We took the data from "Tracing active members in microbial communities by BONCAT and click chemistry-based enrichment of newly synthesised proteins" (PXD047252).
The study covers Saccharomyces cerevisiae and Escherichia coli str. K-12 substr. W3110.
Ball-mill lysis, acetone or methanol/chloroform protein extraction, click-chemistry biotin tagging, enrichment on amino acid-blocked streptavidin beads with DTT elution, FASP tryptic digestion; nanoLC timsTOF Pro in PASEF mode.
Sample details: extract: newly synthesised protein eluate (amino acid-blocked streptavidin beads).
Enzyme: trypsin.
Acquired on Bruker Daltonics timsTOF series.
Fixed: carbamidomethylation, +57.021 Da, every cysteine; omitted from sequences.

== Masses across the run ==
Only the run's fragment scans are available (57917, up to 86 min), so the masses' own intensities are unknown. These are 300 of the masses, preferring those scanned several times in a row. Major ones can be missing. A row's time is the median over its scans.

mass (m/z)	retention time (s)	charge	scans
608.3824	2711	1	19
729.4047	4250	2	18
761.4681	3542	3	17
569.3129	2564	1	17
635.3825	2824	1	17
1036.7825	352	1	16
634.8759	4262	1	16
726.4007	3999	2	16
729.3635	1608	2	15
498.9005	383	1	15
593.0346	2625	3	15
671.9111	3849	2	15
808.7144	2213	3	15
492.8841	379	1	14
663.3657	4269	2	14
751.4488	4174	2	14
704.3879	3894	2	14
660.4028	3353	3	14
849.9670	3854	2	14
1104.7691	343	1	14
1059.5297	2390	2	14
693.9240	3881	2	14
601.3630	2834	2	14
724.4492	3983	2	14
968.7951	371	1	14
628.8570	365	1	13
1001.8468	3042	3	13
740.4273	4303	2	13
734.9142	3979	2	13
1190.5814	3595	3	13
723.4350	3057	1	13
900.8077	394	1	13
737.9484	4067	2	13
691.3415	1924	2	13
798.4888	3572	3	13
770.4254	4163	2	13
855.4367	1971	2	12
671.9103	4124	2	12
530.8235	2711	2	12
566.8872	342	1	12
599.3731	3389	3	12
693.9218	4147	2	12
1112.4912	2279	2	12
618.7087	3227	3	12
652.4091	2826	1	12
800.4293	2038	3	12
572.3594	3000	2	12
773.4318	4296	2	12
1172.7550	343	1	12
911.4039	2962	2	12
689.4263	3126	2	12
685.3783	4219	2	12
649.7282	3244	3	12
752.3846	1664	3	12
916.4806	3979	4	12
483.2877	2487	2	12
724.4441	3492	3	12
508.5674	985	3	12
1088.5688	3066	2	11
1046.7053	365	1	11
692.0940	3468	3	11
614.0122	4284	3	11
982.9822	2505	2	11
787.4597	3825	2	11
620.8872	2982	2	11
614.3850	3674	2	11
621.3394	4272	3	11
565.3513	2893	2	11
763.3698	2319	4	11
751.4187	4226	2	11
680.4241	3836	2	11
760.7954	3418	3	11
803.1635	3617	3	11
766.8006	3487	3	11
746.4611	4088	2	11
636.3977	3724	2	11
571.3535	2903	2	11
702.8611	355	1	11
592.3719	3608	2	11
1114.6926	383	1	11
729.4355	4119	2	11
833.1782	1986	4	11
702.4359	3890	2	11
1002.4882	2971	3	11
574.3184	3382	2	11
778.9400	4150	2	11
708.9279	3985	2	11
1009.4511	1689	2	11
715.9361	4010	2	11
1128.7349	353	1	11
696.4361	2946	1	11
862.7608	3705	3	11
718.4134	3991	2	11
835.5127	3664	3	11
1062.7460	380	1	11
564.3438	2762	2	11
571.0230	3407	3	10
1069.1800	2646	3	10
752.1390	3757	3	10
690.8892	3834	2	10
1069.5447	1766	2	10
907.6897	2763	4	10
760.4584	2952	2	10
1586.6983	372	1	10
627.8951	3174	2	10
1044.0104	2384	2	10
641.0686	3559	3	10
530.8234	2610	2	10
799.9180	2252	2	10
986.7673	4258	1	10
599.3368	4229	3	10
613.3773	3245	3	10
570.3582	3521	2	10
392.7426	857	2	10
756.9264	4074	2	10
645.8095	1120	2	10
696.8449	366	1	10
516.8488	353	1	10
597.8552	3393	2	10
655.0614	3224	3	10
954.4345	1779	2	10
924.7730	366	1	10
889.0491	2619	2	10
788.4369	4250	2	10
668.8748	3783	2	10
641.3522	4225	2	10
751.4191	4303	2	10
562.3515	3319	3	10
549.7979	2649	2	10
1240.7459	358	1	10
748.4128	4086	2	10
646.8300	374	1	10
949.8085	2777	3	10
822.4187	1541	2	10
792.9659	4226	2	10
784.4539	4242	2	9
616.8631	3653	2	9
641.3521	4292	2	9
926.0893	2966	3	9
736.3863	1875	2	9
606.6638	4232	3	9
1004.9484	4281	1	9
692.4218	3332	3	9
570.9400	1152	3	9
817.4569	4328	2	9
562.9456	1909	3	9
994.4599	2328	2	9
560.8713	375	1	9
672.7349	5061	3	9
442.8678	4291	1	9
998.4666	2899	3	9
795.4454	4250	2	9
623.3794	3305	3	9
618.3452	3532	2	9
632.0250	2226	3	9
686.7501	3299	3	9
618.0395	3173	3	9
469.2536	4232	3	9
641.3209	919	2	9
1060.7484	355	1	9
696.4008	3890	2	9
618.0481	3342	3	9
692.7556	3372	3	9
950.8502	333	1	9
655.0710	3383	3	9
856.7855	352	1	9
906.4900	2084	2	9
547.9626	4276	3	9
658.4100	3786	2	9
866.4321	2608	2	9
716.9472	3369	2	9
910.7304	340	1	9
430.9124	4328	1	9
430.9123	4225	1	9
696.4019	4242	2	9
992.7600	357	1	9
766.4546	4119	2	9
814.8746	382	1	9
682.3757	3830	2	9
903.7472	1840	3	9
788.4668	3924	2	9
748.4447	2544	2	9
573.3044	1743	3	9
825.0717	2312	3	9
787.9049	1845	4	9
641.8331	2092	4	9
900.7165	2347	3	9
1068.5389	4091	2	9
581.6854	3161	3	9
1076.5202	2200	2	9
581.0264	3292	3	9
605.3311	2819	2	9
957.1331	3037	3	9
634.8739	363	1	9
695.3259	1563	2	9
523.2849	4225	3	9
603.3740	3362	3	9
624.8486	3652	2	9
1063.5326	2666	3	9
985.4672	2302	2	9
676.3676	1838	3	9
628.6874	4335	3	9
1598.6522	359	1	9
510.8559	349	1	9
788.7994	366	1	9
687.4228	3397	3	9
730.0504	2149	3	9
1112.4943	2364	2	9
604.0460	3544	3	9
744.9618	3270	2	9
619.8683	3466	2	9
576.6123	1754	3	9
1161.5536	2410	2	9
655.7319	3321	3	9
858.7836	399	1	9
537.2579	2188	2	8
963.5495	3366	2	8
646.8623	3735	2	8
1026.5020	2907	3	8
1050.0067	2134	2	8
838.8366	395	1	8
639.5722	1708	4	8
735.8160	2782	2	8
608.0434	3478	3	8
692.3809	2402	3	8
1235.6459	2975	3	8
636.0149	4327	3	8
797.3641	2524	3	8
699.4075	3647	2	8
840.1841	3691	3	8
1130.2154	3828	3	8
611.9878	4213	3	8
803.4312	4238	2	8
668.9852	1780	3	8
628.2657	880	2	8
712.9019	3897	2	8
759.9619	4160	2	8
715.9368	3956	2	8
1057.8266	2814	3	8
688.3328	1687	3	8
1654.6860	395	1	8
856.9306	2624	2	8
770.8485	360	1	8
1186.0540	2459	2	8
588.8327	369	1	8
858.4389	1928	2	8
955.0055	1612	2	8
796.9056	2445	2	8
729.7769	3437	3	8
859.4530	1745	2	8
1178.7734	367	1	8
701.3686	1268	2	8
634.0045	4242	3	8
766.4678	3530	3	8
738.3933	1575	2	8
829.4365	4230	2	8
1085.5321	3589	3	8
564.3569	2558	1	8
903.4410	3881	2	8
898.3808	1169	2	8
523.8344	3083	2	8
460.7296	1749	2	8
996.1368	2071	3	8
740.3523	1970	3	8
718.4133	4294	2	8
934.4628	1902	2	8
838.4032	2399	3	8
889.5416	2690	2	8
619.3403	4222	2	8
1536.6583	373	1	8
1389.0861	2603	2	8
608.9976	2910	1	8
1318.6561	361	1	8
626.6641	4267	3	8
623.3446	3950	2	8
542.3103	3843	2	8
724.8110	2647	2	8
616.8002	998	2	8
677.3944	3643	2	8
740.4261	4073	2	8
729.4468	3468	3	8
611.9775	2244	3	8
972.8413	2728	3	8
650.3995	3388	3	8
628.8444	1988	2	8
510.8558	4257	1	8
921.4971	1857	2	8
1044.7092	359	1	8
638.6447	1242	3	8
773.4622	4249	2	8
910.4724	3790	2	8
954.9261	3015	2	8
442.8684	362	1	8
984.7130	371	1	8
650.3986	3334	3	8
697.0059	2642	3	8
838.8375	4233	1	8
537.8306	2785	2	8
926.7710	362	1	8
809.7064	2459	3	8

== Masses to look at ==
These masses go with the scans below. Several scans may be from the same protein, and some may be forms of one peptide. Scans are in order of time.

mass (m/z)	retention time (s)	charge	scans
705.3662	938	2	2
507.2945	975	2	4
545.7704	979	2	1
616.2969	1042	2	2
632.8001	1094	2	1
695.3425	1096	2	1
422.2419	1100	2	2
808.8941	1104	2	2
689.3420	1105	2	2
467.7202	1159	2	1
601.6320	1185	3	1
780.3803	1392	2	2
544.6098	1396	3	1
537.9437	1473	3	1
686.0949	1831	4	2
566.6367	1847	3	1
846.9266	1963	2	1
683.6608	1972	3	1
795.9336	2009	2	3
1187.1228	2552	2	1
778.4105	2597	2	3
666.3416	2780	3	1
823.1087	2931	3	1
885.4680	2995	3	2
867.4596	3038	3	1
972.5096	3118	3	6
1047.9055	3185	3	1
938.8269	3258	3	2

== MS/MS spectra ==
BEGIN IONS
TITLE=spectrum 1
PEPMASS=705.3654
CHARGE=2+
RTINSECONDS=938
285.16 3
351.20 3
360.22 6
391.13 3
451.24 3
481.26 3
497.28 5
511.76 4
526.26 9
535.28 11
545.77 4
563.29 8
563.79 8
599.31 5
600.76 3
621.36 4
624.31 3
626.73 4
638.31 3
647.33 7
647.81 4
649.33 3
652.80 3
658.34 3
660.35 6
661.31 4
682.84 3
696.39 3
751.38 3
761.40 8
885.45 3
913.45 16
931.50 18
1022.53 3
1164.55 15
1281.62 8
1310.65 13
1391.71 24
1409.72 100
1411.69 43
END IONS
Possible peptides:
  VNAGHGLTYHNVK - 99%
Identified fragments:
m/z 285.16: b3
m/z 360.22: y3
m/z 497.28: y4
m/z 526.26: y9-NH3++
m/z 563.29: y10++
m/z 563.79: y10++ M+1
m/z 647.33: y12-NH3++
m/z 649.33: b7
m/z 660.35: y5
m/z 761.40: y6
m/z 885.45: a9
m/z 913.45: b9
m/z 931.50: y8
m/z 1164.55: b11
m/z 1310.65: y12
m/z 1409.72: precursor

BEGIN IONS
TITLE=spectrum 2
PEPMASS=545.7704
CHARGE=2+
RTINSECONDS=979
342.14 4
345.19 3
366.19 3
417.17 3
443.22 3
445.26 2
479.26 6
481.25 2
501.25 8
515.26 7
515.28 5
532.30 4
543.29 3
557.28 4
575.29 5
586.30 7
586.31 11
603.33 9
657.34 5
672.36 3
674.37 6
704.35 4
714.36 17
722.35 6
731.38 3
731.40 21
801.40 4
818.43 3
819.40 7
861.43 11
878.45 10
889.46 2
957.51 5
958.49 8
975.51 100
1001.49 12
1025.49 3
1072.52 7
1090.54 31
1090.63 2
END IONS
Possible peptides:
  DPFGAASGGRR - 99%
Identified fragments:
m/z 342.14: b3-H2O
m/z 366.19: y8++
m/z 417.17: b4
m/z 445.26: y4
m/z 479.26: y10-H2O++
m/z 515.26: y5-NH3
m/z 532.30: y5
m/z 586.31: y6-NH3
m/z 603.33: y6
m/z 657.34: y7-NH3
m/z 674.37: y7
m/z 714.36: y8-NH3
m/z 731.40: y8
m/z 861.43: y9-NH3
m/z 878.45: y9
m/z 958.49: y10-NH3
m/z 975.51: y10
m/z 1090.54: precursor

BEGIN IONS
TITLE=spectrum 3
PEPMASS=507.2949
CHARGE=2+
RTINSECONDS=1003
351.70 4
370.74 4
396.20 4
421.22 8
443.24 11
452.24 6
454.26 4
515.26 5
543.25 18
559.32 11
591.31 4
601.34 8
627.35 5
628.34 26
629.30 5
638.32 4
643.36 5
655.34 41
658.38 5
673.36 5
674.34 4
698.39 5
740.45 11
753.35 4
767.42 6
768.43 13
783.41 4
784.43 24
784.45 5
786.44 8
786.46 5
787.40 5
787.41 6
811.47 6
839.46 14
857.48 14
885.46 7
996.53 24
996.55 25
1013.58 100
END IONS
Possible peptides:
  RAQVAELAR - 99%
Identified fragments:
m/z 559.32: y5
m/z 627.35: a6
m/z 638.32: b6-NH3
m/z 655.34: b6
m/z 658.38: y6
m/z 768.43: b7
m/z 786.44: y7
m/z 811.47: a8
m/z 839.46: b8
m/z 857.48: y8
m/z 1013.58: precursor

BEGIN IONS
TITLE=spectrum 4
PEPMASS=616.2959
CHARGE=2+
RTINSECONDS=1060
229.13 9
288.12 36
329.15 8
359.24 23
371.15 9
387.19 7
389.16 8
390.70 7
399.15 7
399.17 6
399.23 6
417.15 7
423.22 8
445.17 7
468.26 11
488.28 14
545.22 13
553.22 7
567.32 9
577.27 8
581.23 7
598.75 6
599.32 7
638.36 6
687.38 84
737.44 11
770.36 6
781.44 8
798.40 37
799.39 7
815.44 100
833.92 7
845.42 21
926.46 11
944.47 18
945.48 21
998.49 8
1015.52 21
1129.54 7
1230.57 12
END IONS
Possible peptides:
  TDAEQAQELAR - 99%
Identified fragments:
m/z 229.13: y2-NH3
m/z 288.12: b3
m/z 359.24: y3
m/z 399.15: b4-H2O
m/z 488.28: y4
m/z 545.22: b5
m/z 599.32: y5-NH3
m/z 687.38: y6
m/z 798.40: y7-NH3
m/z 815.44: y7
m/z 926.46: y8-H2O
m/z 944.47: y8
m/z 998.49: y9-NH3
m/z 1015.52: y9

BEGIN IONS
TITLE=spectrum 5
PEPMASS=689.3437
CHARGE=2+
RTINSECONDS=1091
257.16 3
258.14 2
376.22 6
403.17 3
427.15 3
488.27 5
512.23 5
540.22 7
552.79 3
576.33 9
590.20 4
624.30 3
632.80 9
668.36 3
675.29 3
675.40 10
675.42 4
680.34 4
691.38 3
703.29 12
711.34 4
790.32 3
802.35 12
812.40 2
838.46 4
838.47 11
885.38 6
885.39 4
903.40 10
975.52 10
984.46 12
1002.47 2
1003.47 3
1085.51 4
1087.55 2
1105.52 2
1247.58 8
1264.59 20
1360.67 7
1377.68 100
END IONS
Possible peptides:
  ICEHYVTVTQK - 99%
Identified fragments:
m/z 257.16: y2-H2O
m/z 258.14: y2-NH3
m/z 376.22: y3
m/z 403.17: b3
m/z 488.27: y8++
m/z 512.23: a4
m/z 540.22: b4
m/z 552.79: y9++
m/z 576.33: y5
m/z 590.20: internal-CEHY
m/z 624.30: y10-NH3++
m/z 632.80: y10++
m/z 675.29: a5
m/z 675.40: y6
m/z 680.34: precursor-H2O++
m/z 703.29: b5
m/z 802.35: b6
m/z 838.47: y7
m/z 885.39: b7-H2O
m/z 903.40: b7
m/z 975.52: y8
m/z 984.46: b8-H2O
m/z 1002.47: b8
m/z 1085.51: b9-H2O
m/z 1087.55: y9-NH3
m/z 1247.58: y10-NH3
m/z 1264.59: y10
m/z 1377.68: precursor

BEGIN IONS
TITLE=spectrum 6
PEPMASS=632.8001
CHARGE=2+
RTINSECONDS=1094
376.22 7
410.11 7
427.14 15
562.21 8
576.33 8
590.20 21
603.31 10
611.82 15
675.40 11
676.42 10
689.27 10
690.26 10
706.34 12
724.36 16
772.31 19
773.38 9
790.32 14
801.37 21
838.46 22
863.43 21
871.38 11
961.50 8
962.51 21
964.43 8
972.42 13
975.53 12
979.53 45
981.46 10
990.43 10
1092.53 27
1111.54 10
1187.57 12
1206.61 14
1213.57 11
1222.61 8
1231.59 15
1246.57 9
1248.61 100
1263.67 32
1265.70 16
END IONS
Compared with scan 5, this peptide measures about 113.09 Da lighter. Recurring here: scan 5's y3, y5, y6, y7 and y8. Moved by the same mass: scan 5's b4 to 427.14 (b3 here), b5 to 590.20 (b4 here), b6 to 689.27 (b5 here), b7 to 790.32 (b6 here).
Possible peptides:
  CEHYVTVTQK - 99%
Identified fragments:
m/z 376.22: y3
m/z 427.14: b3
m/z 562.21: a4
m/z 576.33: y5
m/z 590.20: b4
m/z 675.40: y6
m/z 689.27: b5
m/z 772.31: b6-H2O
m/z 790.32: b6
m/z 838.46: y7
m/z 871.38: b7-H2O
m/z 972.42: b8-H2O
m/z 975.53: y8
m/z 990.43: b8

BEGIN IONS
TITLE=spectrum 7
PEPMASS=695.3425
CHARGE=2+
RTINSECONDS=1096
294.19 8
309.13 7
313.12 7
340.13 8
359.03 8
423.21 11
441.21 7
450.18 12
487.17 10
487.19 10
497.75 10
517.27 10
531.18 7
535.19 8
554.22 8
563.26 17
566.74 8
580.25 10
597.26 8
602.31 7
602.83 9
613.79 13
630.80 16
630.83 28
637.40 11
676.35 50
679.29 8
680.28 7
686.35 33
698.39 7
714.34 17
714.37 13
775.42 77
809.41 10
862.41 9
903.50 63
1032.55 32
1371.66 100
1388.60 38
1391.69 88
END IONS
Possible peptides:
  EGGNEKVILCDR - 99%
Identified fragments:
m/z 450.18: y3
m/z 487.17: b5
m/z 563.26: y4
m/z 597.26: b6-H2O
m/z 602.31: y10++
m/z 630.83: y11++
m/z 676.35: y5
m/z 714.34: b7
m/z 775.42: y6
m/z 809.41: b8-H2O
m/z 903.50: y7
m/z 1032.55: y8

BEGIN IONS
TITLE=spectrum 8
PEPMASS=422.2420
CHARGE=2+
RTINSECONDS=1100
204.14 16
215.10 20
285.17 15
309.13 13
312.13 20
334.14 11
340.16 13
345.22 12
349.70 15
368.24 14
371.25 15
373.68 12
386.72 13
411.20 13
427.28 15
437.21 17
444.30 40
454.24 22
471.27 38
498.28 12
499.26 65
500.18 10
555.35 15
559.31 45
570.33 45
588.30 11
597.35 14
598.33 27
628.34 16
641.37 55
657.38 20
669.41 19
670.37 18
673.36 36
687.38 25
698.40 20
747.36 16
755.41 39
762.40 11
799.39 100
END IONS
Possible peptides:
  AGRDVVAR - 98%
Identified fragments:
m/z 285.17: b3
m/z 345.22: y3
m/z 349.70: y6-NH3++
m/z 386.72: y7++
m/z 444.30: y4
m/z 471.27: a5
m/z 499.26: b5
m/z 559.31: y5
m/z 598.33: b6
m/z 698.40: y6-NH3
m/z 755.41: y7-NH3

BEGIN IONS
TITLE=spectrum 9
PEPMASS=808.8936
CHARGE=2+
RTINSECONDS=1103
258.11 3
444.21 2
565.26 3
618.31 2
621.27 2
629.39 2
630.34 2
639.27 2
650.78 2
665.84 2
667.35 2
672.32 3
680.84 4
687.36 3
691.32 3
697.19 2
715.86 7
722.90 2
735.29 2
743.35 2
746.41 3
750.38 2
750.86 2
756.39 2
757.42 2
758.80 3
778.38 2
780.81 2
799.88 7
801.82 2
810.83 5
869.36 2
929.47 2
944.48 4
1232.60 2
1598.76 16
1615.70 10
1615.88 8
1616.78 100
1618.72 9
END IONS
Possible peptides:
  ADAKTDAEQAQELAR - 50%
Identified fragments:
m/z 258.11: b3
m/z 565.26: b11++
m/z 621.27: b12-NH3++
m/z 687.36: y6
m/z 715.86: y13++
m/z 799.88: precursor-H2O++
m/z 944.48: y8
m/z 1616.78: precursor

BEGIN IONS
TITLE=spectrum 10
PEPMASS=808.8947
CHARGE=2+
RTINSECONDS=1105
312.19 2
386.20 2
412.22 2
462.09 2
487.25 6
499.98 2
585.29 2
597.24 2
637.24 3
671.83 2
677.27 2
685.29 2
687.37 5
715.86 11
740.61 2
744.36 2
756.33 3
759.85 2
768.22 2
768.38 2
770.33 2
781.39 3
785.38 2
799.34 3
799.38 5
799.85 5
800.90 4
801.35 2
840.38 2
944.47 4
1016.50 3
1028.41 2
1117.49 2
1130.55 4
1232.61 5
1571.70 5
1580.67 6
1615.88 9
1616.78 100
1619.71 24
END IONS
Possible peptides:
  ADAKTDAEQAQELAR - 65%
Identified fragments:
m/z 386.20: b4
m/z 487.25: b5
m/z 671.83: y12-NH3++
m/z 687.37: y6
m/z 715.86: y13++
m/z 944.47: y8
m/z 1130.55: y10
m/z 1616.78: precursor

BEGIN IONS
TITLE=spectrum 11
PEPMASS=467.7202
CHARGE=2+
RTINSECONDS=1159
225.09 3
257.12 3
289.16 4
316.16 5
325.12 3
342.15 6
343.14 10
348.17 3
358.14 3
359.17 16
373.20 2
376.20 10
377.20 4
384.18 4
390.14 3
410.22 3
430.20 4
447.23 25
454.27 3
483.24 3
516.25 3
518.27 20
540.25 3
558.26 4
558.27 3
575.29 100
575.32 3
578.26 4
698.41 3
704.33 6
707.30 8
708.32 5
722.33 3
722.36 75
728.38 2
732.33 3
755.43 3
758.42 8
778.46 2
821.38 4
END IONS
Relative to scan 2, this peptide measures about 156.10 Da lighter. Shifted by that mass: scan 2's y4 to 289.16 (y3 here), y5 to 376.20 (y4 here), y6 to 447.23 (y5 here), y7 to 518.27 (y6 here), y8 to 575.29 (y7 here).
Possible peptides:
  DPFGAASGGR - 99%
Identified fragments:
m/z 289.16: y3
m/z 342.15: b3-H2O
m/z 359.17: y4-NH3
m/z 376.20: y4
m/z 410.22: y9++
m/z 430.20: y5-NH3
m/z 447.23: y5
m/z 518.27: y6
m/z 558.26: y7-NH3
m/z 575.29: y7
m/z 722.36: y8

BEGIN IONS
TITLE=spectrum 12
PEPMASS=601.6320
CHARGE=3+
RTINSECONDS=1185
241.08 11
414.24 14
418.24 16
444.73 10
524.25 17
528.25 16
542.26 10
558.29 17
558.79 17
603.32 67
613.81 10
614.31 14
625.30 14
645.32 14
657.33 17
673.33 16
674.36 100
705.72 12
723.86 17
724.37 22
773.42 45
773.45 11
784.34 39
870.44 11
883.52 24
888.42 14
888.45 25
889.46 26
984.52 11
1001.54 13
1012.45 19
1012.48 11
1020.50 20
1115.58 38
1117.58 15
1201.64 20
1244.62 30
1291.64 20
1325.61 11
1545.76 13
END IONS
Possible peptides:
  QEVTTEGGLDVAGQRDK - 99%
Identified fragments:
m/z 241.08: b2-NH3
m/z 418.24: y3
m/z 444.73: y8++
m/z 558.29: y11++
m/z 558.79: y11++ M+1
m/z 603.32: y5
m/z 613.81: y12-H2O++
m/z 614.31: y12-NH3++
m/z 657.33: y6-NH3
m/z 673.33: y13++
m/z 674.36: y6
m/z 723.86: y14++
m/z 724.37: y14++ M+1
m/z 773.42: y7
m/z 784.34: b8-H2O
m/z 870.44: y8-H2O
m/z 888.45: y8
m/z 1001.54: y9
m/z 1012.45: b10-H2O
m/z 1115.58: y11
m/z 1244.62: y12
m/z 1545.76: y15

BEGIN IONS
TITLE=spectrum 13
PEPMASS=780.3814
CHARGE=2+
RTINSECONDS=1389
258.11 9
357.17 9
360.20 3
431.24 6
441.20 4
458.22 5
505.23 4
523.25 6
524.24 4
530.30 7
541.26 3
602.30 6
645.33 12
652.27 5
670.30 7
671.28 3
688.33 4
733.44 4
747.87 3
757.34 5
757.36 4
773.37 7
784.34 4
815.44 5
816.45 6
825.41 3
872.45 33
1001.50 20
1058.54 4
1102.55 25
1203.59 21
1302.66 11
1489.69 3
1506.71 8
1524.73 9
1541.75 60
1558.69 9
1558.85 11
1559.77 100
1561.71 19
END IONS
Against scan 12, this peptide measures about 243.13 Da lighter. Moved by the same mass: scan 12's y5 to 360.20 (y3 here), y6 to 431.24 (y4 here), y7 to 530.30 (y5 here), y8 to 645.33 (y6 here), y11 to 872.45 (y9 here).
Possible peptides:
  QEVTTEGGLDVAGQR - 99%
Identified fragments:
m/z 258.11: b2
m/z 357.17: b3
m/z 360.20: y3
m/z 431.24: y4
m/z 441.20: b4-NH3
m/z 458.22: b4
m/z 530.30: y5
m/z 541.26: b5-H2O
m/z 602.30: y12++
m/z 645.33: y6
m/z 670.30: b6-H2O
m/z 671.28: b6-NH3
m/z 784.34: b8-H2O
m/z 815.44: y8
m/z 872.45: y9
m/z 1001.50: y10
m/z 1102.55: y11
m/z 1203.59: y12
m/z 1302.66: y13
m/z 1559.77: precursor

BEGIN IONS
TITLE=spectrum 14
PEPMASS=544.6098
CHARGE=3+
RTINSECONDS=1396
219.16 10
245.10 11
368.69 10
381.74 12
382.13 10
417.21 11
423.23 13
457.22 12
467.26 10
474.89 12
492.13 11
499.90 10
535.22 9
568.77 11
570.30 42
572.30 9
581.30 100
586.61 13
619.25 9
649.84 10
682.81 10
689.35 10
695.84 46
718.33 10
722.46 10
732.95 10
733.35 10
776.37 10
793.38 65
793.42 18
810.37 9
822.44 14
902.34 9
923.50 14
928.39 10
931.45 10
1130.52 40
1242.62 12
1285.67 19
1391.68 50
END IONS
Possible peptides:
  AGLFIEAHPDPEHAK - 85%
Identified fragments:
m/z 457.22: y8-NH3++
m/z 581.30: y5
m/z 695.84: y12++
m/z 776.37: y7-NH3
m/z 793.38: y7
m/z 1130.52: y10

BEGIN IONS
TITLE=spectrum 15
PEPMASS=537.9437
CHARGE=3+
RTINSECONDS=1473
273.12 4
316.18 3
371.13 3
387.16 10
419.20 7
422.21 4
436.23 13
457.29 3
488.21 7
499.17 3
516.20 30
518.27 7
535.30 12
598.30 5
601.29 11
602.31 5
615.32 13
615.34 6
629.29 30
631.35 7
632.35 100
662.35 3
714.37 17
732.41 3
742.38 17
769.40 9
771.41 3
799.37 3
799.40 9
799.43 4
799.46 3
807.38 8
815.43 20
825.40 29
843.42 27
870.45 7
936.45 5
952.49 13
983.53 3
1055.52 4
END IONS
Possible peptides:
  RDDEILTHPVFNR - 99%
Identified fragments:
m/z 387.16: b3
m/z 419.20: y3-NH3
m/z 422.21: b7++
m/z 436.23: y3
m/z 499.17: b4-NH3
m/z 516.20: b4
m/z 518.27: y4-NH3
m/z 535.30: y4
m/z 601.29: a5
m/z 615.32: y5-NH3
m/z 629.29: b5
m/z 632.35: y5
m/z 662.35: b11++
m/z 742.38: b6
m/z 769.40: y6
m/z 815.43: a7
m/z 825.40: b7-H2O
m/z 843.42: b7
m/z 870.45: y7
m/z 983.53: y8

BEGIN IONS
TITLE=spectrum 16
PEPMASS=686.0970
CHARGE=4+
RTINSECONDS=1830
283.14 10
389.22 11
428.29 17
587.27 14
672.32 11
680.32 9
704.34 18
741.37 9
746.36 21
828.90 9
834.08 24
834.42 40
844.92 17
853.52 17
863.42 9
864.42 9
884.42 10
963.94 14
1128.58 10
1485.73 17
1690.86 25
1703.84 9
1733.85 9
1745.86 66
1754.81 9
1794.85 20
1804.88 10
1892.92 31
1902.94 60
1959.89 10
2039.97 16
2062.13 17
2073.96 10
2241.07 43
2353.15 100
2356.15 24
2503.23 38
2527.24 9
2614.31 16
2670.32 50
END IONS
Possible peptides:
  AGLFIEAHPDPEHAKCDGPSALPLAK - 90%
Identified fragments:
m/z 389.22: b4
m/z 428.29: y4
m/z 704.34: y20+++
m/z 834.08: y23+++
m/z 834.42: y23+++ M+1
m/z 853.52: y9
m/z 1128.58: y11
m/z 1485.73: b14
m/z 1690.86: y16
m/z 1902.94: y18
m/z 2039.97: y19
m/z 2353.15: y22
m/z 2670.32: y25

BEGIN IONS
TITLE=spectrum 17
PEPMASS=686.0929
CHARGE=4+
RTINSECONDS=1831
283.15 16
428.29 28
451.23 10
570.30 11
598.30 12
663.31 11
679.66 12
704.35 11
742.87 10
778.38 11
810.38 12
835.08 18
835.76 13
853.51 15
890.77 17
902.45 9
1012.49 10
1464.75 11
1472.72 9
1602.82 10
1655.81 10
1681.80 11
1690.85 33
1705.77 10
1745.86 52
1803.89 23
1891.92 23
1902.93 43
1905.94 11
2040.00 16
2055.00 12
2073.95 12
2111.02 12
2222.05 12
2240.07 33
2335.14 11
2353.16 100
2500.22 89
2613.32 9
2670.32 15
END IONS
The same precursor as scan 16 and at about the same time. Recurring here: scan 16's y4, y9, y16, y18, y19, y20+++, y22 and y25.
Possible peptides:
  AGLFIEAHPDPEHAKCDGPSALPLAK - 90%
Identified fragments:
m/z 428.29: y4
m/z 451.23: internal-IEAH
m/z 704.35: y20+++
m/z 853.51: y9
m/z 890.77: y25+++
m/z 1464.75: y14
m/z 1690.85: y16
m/z 1902.93: y18
m/z 2040.00: y19
m/z 2111.02: y20
m/z 2222.05: y21-H2O
m/z 2240.07: y21
m/z 2335.14: y22-H2O
m/z 2353.16: y22
m/z 2500.22: y23
m/z 2613.32: y24
m/z 2670.32: y25

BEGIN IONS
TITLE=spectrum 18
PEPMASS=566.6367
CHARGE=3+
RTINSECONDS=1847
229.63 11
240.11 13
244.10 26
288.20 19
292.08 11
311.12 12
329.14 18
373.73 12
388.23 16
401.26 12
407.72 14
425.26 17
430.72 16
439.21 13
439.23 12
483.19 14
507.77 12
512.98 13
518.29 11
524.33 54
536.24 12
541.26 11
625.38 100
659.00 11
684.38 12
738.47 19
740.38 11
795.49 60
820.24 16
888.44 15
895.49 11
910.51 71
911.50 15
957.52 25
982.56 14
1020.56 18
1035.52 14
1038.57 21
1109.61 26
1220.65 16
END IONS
Possible peptides:
  FIAEQAGADGITVHLR - 99%
Identified fragments:
m/z 244.10: internal-GAD
m/z 288.20: y2
m/z 329.14: internal-AEQ
m/z 425.26: y3
m/z 625.38: y5
m/z 738.47: y6
m/z 795.49: y7
m/z 910.51: y8
m/z 1020.56: y10-H2O
m/z 1038.57: y10
m/z 1109.61: y11

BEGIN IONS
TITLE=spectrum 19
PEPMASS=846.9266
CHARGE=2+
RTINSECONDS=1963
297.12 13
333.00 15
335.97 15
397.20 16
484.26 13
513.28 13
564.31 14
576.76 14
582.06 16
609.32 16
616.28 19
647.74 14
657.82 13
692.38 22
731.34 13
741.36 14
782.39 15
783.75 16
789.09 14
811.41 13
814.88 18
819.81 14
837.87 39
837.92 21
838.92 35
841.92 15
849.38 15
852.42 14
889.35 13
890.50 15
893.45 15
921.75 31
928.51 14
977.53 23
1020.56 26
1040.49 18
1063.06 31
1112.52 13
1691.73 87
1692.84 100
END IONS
Possible peptides:
  QTLSQLENSGAFIER - 60%
Identified fragments:
m/z 564.31: y4
m/z 692.38: y6
m/z 782.39: b7-H2O
m/z 837.92: precursor-H2O++
m/z 893.45: y8
m/z 1040.49: b10-H2O
m/z 1112.52: b11-NH3

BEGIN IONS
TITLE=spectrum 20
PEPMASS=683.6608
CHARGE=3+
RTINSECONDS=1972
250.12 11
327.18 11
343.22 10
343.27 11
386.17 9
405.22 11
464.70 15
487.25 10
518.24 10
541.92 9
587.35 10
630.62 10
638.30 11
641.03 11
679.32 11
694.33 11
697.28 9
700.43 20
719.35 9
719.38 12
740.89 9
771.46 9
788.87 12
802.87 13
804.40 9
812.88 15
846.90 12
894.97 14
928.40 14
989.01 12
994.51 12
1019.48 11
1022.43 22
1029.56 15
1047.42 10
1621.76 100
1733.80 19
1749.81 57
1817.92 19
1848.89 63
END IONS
Possible peptides:
  AEVGAPFIEIHTGCYADAK - 55%
Identified fragments:
m/z 802.87: y14-NH3++
m/z 846.90: y15++
m/z 1022.43: y9
m/z 1621.76: y14
m/z 1749.81: y16
m/z 1848.89: y17

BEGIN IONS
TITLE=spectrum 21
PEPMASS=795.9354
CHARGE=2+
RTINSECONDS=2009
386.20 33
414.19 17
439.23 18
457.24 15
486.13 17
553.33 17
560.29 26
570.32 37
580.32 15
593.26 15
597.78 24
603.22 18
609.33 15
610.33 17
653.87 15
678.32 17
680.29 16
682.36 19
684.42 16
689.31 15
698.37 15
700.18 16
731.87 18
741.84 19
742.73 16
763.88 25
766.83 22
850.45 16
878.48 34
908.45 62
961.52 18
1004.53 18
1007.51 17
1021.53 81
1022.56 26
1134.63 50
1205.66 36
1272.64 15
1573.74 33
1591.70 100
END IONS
Possible peptides:
  ASQVAILNANYIASR - 90%
Identified fragments:
m/z 386.20: b4
m/z 439.23: b5-H2O
m/z 457.24: b5
m/z 570.32: b6
m/z 609.33: y5
m/z 908.45: y8
m/z 1004.53: y9-NH3
m/z 1021.53: y9
m/z 1134.63: y10
m/z 1205.66: y11

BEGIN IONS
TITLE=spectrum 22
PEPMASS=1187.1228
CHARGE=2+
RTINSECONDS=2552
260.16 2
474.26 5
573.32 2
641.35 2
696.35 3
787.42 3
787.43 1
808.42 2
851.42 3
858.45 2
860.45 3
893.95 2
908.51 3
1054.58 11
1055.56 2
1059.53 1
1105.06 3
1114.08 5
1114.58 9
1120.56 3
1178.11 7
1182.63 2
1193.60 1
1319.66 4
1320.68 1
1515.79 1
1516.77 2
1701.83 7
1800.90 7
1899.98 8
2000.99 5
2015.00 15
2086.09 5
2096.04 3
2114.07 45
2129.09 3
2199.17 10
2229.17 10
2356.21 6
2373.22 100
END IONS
Possible peptides:
  IITDVHEPSQAQPVADVVDVIQ - 99%
Identified fragments:
m/z 260.16: y2
m/z 474.26: y4
m/z 573.32: y5
m/z 787.42: y7
m/z 808.42: b7
m/z 851.42: b16++
m/z 858.45: y8
m/z 1054.58: y10
m/z 1114.08: b21++
m/z 1114.58: b21++ M+1
m/z 1120.56: b10
m/z 1178.11: precursor-H2O++
m/z 1182.63: y11
m/z 1319.66: b12
m/z 1515.79: b14
m/z 1701.83: b16
m/z 1800.90: b17
m/z 1899.98: b18
m/z 2015.00: b19
m/z 2114.07: b20
m/z 2373.22: precursor

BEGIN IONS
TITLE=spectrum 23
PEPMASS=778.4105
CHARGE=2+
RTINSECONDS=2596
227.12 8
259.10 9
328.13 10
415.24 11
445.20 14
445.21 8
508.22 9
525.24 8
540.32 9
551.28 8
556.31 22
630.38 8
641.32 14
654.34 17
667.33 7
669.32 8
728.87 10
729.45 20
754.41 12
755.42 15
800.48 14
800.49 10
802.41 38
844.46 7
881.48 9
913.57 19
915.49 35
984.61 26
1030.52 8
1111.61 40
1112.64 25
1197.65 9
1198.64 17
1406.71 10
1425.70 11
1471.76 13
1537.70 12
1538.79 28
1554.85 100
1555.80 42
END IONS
Possible peptides:
  VSGNSPVIFDVTHAL - 90%
Identified fragments:
m/z 259.10: internal-SGN
m/z 445.20: b5
m/z 525.24: b6-NH3
m/z 540.32: y5
m/z 556.31: y10++
m/z 641.32: b7
m/z 728.87: y14++
m/z 754.41: b8
m/z 802.41: y7
m/z 915.49: y8
m/z 1111.61: y10
m/z 1198.64: y11
m/z 1406.71: b14-H2O
m/z 1555.80: precursor

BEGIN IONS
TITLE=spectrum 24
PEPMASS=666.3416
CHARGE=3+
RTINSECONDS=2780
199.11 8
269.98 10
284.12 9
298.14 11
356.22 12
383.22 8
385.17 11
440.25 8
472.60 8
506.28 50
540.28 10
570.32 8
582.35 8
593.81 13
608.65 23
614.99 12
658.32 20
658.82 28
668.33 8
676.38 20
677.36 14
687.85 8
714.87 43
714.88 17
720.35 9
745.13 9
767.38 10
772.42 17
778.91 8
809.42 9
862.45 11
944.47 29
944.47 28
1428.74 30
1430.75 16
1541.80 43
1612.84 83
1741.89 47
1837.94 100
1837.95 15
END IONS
Possible peptides:
  TGPEAILELEHMGLPFSR - 99%
Identified fragments:
m/z 284.12: internal-GPE
m/z 298.14: internal-PEA
m/z 356.22: internal-ILE
m/z 385.17: b4
m/z 506.28: y4
m/z 593.81: y10++
m/z 658.32: y11++
m/z 658.82: y11++ M+1
m/z 676.38: y6
m/z 714.87: y12++
m/z 862.45: y15-H2O++
m/z 944.47: y8
m/z 1428.74: y12
m/z 1541.80: y13
m/z 1612.84: y14
m/z 1741.89: y15

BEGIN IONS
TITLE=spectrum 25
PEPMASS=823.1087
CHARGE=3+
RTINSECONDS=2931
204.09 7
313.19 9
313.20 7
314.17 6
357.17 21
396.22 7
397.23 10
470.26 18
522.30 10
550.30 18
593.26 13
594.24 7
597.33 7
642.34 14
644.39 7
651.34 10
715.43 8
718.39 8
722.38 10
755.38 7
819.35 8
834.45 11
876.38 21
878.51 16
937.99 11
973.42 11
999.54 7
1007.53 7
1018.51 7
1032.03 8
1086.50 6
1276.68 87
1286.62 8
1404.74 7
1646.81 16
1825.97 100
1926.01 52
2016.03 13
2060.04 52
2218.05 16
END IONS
Possible peptides:
  DIQLATPPQVGAPATEYAALAELK - 90%
Identified fragments:
m/z 313.19: internal-QLA
m/z 357.17: b3
m/z 470.26: b4
m/z 550.30: internal-PPQVGA
m/z 642.34: b6
m/z 644.39: y6
m/z 715.43: y7
m/z 722.38: b7-NH3
m/z 878.51: y8
m/z 999.54: y20++
m/z 1007.53: y9
m/z 1276.68: y12
m/z 1404.74: y14
m/z 1825.97: y18

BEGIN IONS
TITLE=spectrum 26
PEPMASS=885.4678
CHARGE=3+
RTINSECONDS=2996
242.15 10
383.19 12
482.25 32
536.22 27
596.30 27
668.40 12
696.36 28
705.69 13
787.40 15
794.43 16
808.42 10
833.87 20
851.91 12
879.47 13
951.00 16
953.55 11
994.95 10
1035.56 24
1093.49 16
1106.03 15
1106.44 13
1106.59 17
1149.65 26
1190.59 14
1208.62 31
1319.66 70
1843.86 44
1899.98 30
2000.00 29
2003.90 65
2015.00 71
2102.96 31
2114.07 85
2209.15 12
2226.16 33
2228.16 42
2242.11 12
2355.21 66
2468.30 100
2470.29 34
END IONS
Compared with scan 22, this peptide measures about 281.15 Da heavier. Shared peaks include scan 22's b7, b12, b18, b19 and b20.
Possible peptides:
  IITDVHEPSQAQPVADVVDVIQLPA - 90%
Identified fragments:
m/z 242.15: internal-IQ
m/z 383.19: internal-PVAD
m/z 596.30: b11++
m/z 808.42: b7
m/z 879.47: precursor-H2O+++
m/z 1106.59: y21++
m/z 1319.66: b12
m/z 1899.98: b18
m/z 2015.00: b19
m/z 2114.07: b20
m/z 2209.15: b21-H2O
m/z 2355.21: b22
m/z 2468.30: b23

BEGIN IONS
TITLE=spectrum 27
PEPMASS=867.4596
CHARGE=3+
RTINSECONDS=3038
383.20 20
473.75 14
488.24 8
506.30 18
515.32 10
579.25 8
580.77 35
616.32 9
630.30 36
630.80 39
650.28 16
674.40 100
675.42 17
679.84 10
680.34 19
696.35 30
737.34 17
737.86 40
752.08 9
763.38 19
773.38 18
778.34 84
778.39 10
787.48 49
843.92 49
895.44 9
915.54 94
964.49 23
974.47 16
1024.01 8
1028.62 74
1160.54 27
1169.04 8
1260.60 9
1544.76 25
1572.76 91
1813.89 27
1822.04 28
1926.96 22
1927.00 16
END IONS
Possible peptides:
  HEPSQAQPVADVVDVIQLPAFLAR - 99%
Identified fragments:
m/z 506.30: y4
m/z 579.25: b5
m/z 580.77: b11++
m/z 630.30: b12++
m/z 630.80: b12++ M+1
m/z 650.28: b6
m/z 674.40: y6
m/z 679.84: b13++
m/z 737.34: b14++
m/z 778.34: b7
m/z 787.48: y7
m/z 915.54: y8
m/z 974.47: b9
m/z 1028.62: y9
m/z 1160.54: b11
m/z 1544.76: a15
m/z 1572.76: b15
m/z 1813.89: b17
m/z 1927.00: b18

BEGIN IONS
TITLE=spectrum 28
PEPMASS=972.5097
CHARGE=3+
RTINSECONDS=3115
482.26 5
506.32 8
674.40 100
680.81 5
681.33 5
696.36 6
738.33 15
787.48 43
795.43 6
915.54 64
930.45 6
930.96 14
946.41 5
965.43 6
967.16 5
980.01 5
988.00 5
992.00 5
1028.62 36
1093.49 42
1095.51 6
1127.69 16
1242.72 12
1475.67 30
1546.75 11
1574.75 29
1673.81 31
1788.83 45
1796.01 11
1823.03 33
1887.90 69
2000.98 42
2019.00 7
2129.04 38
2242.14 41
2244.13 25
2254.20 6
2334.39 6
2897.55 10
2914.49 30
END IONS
Relative to scan 27, this peptide measures about 315.15 Da heavier. Shared peaks include that scan's y6, y7, y8 and y9. Moved by the same mass, divided by the ion's charge: scan 27's b6 to 965.43 (b9 here), b7 to 1093.49 (b10 here), b11 to 1475.67 (b14 here), b11++ to 738.33 (b14++ here), b15 to 1887.90 (b18 here).
Possible peptides:
  TDVHEPSQAQPVADVVDVIQLPAFLAR - 90%
Identified fragments:
m/z 482.26: internal-PVADV
m/z 674.40: y6
m/z 738.33: b14++
m/z 787.48: y7
m/z 915.54: y8
m/z 965.43: b9
m/z 992.00: b19-H2O++
m/z 1028.62: y9
m/z 1093.49: b10
m/z 1127.69: y10
m/z 1242.72: y11
m/z 1475.67: b14
m/z 1574.75: b15
m/z 1673.81: b16
m/z 1788.83: b17
m/z 1823.03: y17
m/z 1887.90: b18
m/z 2000.98: b19
m/z 2129.04: b20
m/z 2242.14: b21

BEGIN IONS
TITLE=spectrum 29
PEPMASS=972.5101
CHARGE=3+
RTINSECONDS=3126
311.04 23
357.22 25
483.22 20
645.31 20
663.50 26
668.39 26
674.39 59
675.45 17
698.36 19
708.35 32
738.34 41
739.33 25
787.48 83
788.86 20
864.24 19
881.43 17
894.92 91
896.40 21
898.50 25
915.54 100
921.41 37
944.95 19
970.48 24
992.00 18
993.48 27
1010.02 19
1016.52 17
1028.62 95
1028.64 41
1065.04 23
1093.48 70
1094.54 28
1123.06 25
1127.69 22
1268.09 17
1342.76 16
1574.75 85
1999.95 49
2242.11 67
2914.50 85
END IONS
Same precursor as scan 28 and at about the same time. Recurring here: scan 28's b14++, b15, b21, y6, y7, y8, y9 and y10.
Possible peptides:
  TDVHEPSQAQPVADVVDVIQLPAFLAR - 90%
Identified fragments:
m/z 483.22: b9++
m/z 645.31: b12++
m/z 674.39: y6
m/z 738.34: b14++
m/z 787.48: y7
m/z 894.92: b17++
m/z 898.50: y8-NH3
m/z 915.54: y8
m/z 992.00: b19-H2O++
m/z 1028.62: y9
m/z 1065.04: b20++
m/z 1093.48: b10
m/z 1127.69: y10
m/z 1574.75: b15
m/z 2242.11: b21

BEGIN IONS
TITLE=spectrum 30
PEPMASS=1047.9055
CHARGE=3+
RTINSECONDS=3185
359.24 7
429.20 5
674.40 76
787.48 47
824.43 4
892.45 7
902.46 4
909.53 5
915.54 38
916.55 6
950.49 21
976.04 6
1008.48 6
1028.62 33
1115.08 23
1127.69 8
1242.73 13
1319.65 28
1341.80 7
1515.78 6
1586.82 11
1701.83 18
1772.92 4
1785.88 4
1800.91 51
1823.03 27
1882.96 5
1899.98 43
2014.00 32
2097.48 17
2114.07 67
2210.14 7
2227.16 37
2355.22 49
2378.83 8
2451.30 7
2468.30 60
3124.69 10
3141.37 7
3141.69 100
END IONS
Compared with scan 29, this peptide measures about 226.19 Da heavier. The peaks in common include scan 29's y6, y7, y8, y9 and y10. Moved by the same mass: that scan's b10 to 1319.65 (b12 here), b15 to 1800.91 (b17 here), b21 to 2468.30 (b23 here).
Possible peptides:
  IITDVHEPSQAQPVADVVDVIQLPAFLAR - 90%
Identified fragments:
m/z 359.24: y3
m/z 674.40: y6
m/z 787.48: y7
m/z 892.45: b17-NH3++
m/z 915.54: y8
m/z 950.49: b18++
m/z 976.04: y18++
m/z 1028.62: y9
m/z 1127.69: y10
m/z 1242.73: y11
m/z 1319.65: b12
m/z 1341.80: y12
m/z 1515.78: b14
m/z 1586.82: b15
m/z 1701.83: b16
m/z 1772.92: a17
m/z 1800.91: b17
m/z 1823.03: y17
m/z 1882.96: b18-NH3
m/z 1899.98: b18
m/z 2114.07: b20
m/z 2210.14: b21-NH3
m/z 2227.16: b21
m/z 2355.22: b22
m/z 2451.30: b23-NH3
m/z 2468.30: b23
m/z 3141.69: precursor

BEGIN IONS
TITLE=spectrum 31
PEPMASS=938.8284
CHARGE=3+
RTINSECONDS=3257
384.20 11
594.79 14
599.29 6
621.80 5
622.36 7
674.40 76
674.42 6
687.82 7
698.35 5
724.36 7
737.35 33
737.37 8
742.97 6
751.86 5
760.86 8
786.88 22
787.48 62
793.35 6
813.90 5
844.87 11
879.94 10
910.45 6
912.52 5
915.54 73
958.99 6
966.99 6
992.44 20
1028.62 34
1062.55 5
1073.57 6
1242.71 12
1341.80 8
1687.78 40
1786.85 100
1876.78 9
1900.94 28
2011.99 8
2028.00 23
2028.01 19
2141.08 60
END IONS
Against scan 28, the neutral mass is about 101.04 Da lighter. The peaks in common include that scan's y6, y7, y8, y9 and y11. Shifted by that mass, divided by the ion's charge: that scan's b10 to 992.44 (b9 here), b14++ to 687.82 (b13++ here), b17 to 1687.78 (b16 here), b18 to 1786.85 (b17 here), b20 to 2028.00 (b19 here).
Possible peptides:
  DVHEPSQAQPVADVVDVIQLPAFLAR - 90%
Identified fragments:
m/z 594.79: b11++
m/z 674.40: y6
m/z 687.82: b13++
m/z 737.35: b14++
m/z 786.88: b15++
m/z 787.48: y7
m/z 793.35: b7
m/z 915.54: y8
m/z 992.44: b9
m/z 1028.62: y9
m/z 1242.71: y11
m/z 1687.78: b16
m/z 1786.85: b17
m/z 2028.00: b19
m/z 2141.08: b20

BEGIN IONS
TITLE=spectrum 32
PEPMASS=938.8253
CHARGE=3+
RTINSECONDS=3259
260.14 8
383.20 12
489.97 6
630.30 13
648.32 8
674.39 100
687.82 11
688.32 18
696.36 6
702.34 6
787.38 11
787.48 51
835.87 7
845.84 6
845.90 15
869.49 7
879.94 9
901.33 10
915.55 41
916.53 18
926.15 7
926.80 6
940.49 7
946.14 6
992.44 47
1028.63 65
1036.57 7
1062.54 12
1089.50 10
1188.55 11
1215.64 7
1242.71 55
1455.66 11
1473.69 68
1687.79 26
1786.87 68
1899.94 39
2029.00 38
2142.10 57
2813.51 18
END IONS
Same precursor as scan 31 and at about the same time. Recurring here: scan 31's b13++, b16, b17, y6, y7, y8, y9 and y11.
Possible peptides:
  DVHEPSQAQPVADVVDVIQLPAFLAR - 90%
Identified fragments:
m/z 630.30: b12++
m/z 674.39: y6
m/z 687.82: b13++
m/z 688.32: b13++ M+1
m/z 787.48: y7
m/z 835.87: b16-NH3++
m/z 915.55: y8
m/z 992.44: b9
m/z 1028.63: y9
m/z 1062.54: b20-NH3++
m/z 1089.50: b10
m/z 1188.55: b11
m/z 1242.71: y11
m/z 1455.66: b14-H2O
m/z 1473.69: b14
m/z 1687.79: b16
m/z 1786.87: b17
m/z 1899.94: b18

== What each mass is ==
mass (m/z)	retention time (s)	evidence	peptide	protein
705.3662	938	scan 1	VNAGHGLTYHNVK	pdxJ
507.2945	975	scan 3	RAQVAELAR	kdsA
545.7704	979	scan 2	DPFGAASGGRR	kdsA
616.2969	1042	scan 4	TDAEQAQELAR	pdxJ
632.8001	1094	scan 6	CEHYVTVTQK	kdsA
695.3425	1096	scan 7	EGGNEKVILCDR	kdsA
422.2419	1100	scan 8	AGRDVVAR	sdhA
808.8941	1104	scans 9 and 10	ADAKTDAEQAQELAR (uncertain)	pdxJ, if the peptide is right
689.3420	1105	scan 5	ICEHYVTVTQK	kdsA
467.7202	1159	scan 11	DPFGAASGGR	kdsA
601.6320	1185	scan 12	QEVTTEGGLDVAGQRDK	pdxJ
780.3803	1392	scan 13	QEVTTEGGLDVAGQR	pdxJ
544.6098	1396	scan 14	AGLFIEAHPDPEHAK	kdsA
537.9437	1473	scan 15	RDDEILTHPVFNR	gcvP
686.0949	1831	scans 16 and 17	AGLFIEAHPDPEHAKCDGPSALPLAK	kdsA
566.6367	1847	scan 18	FIAEQAGADGITVHLR	pdxJ
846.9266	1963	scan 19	QTLSQLENSGAFIER (uncertain)	gcvP, if the peptide is right
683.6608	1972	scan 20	AEVGAPFIEIHTGCYADAK (uncertain)	pdxJ, if the peptide is right
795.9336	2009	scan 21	ASQVAILNANYIASR	gcvP
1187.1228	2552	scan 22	IITDVHEPSQAQPVADVVDVIQ	kdsA
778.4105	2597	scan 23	VSGNSPVIFDVTHAL	kdsA
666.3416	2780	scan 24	TGPEAILELEHMGLPFSR	sdhA
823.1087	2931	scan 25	DIQLATPPQVGAPATEYAALAELK	gcvP
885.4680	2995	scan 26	IITDVHEPSQAQPVADVVDVIQLPA	kdsA
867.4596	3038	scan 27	HEPSQAQPVADVVDVIQLPAFLAR	kdsA
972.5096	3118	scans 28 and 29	TDVHEPSQAQPVADVVDVIQLPAFLAR	kdsA
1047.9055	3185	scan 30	IITDVHEPSQAQPVADVVDVIQLPAFLAR	kdsA
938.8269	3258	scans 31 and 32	DVHEPSQAQPVADVVDVIQLPAFLAR	kdsA

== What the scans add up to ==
- Scans 1, 4, 12, 13 and 18: 5 peptides of Pyridoxine 5'-phosphate synthase (pdxJ, P0A795). These scans cover residues 32-47, 99-115, 164-174 and 189-201 of its 243 residues. Scans 9, 10 and 20 may belong here too.
- Scans 2, 3, 5, 6, 7, 11, 14, 16, 17, 22, 23, 26, 27, 28, 29, 30, 31 and 32: 15 peptides of 2-dehydro-3-deoxyphosphooctonate aldolase (kdsA, Q8XDE7). These scans cover residues 37-47, 92-120, 157-168, 190-204, 208-226 and 234-259 of its 284 residues.
- Scans 8 and 24: 2 peptides of Succinate dehydrogenase flavoprotein subunit (sdhA, P0AC43). These scans cover residues 91-108 and 284-291 of its 588 residues.
- Scans 15, 21 and 25: 3 peptides of Glycine dehydrogenase (decarboxylating) (gcvP, Q8XD33). These scans cover residues 49-72, 469-481 and 781-795 of its 957 residues. Scan 19 may belong here too.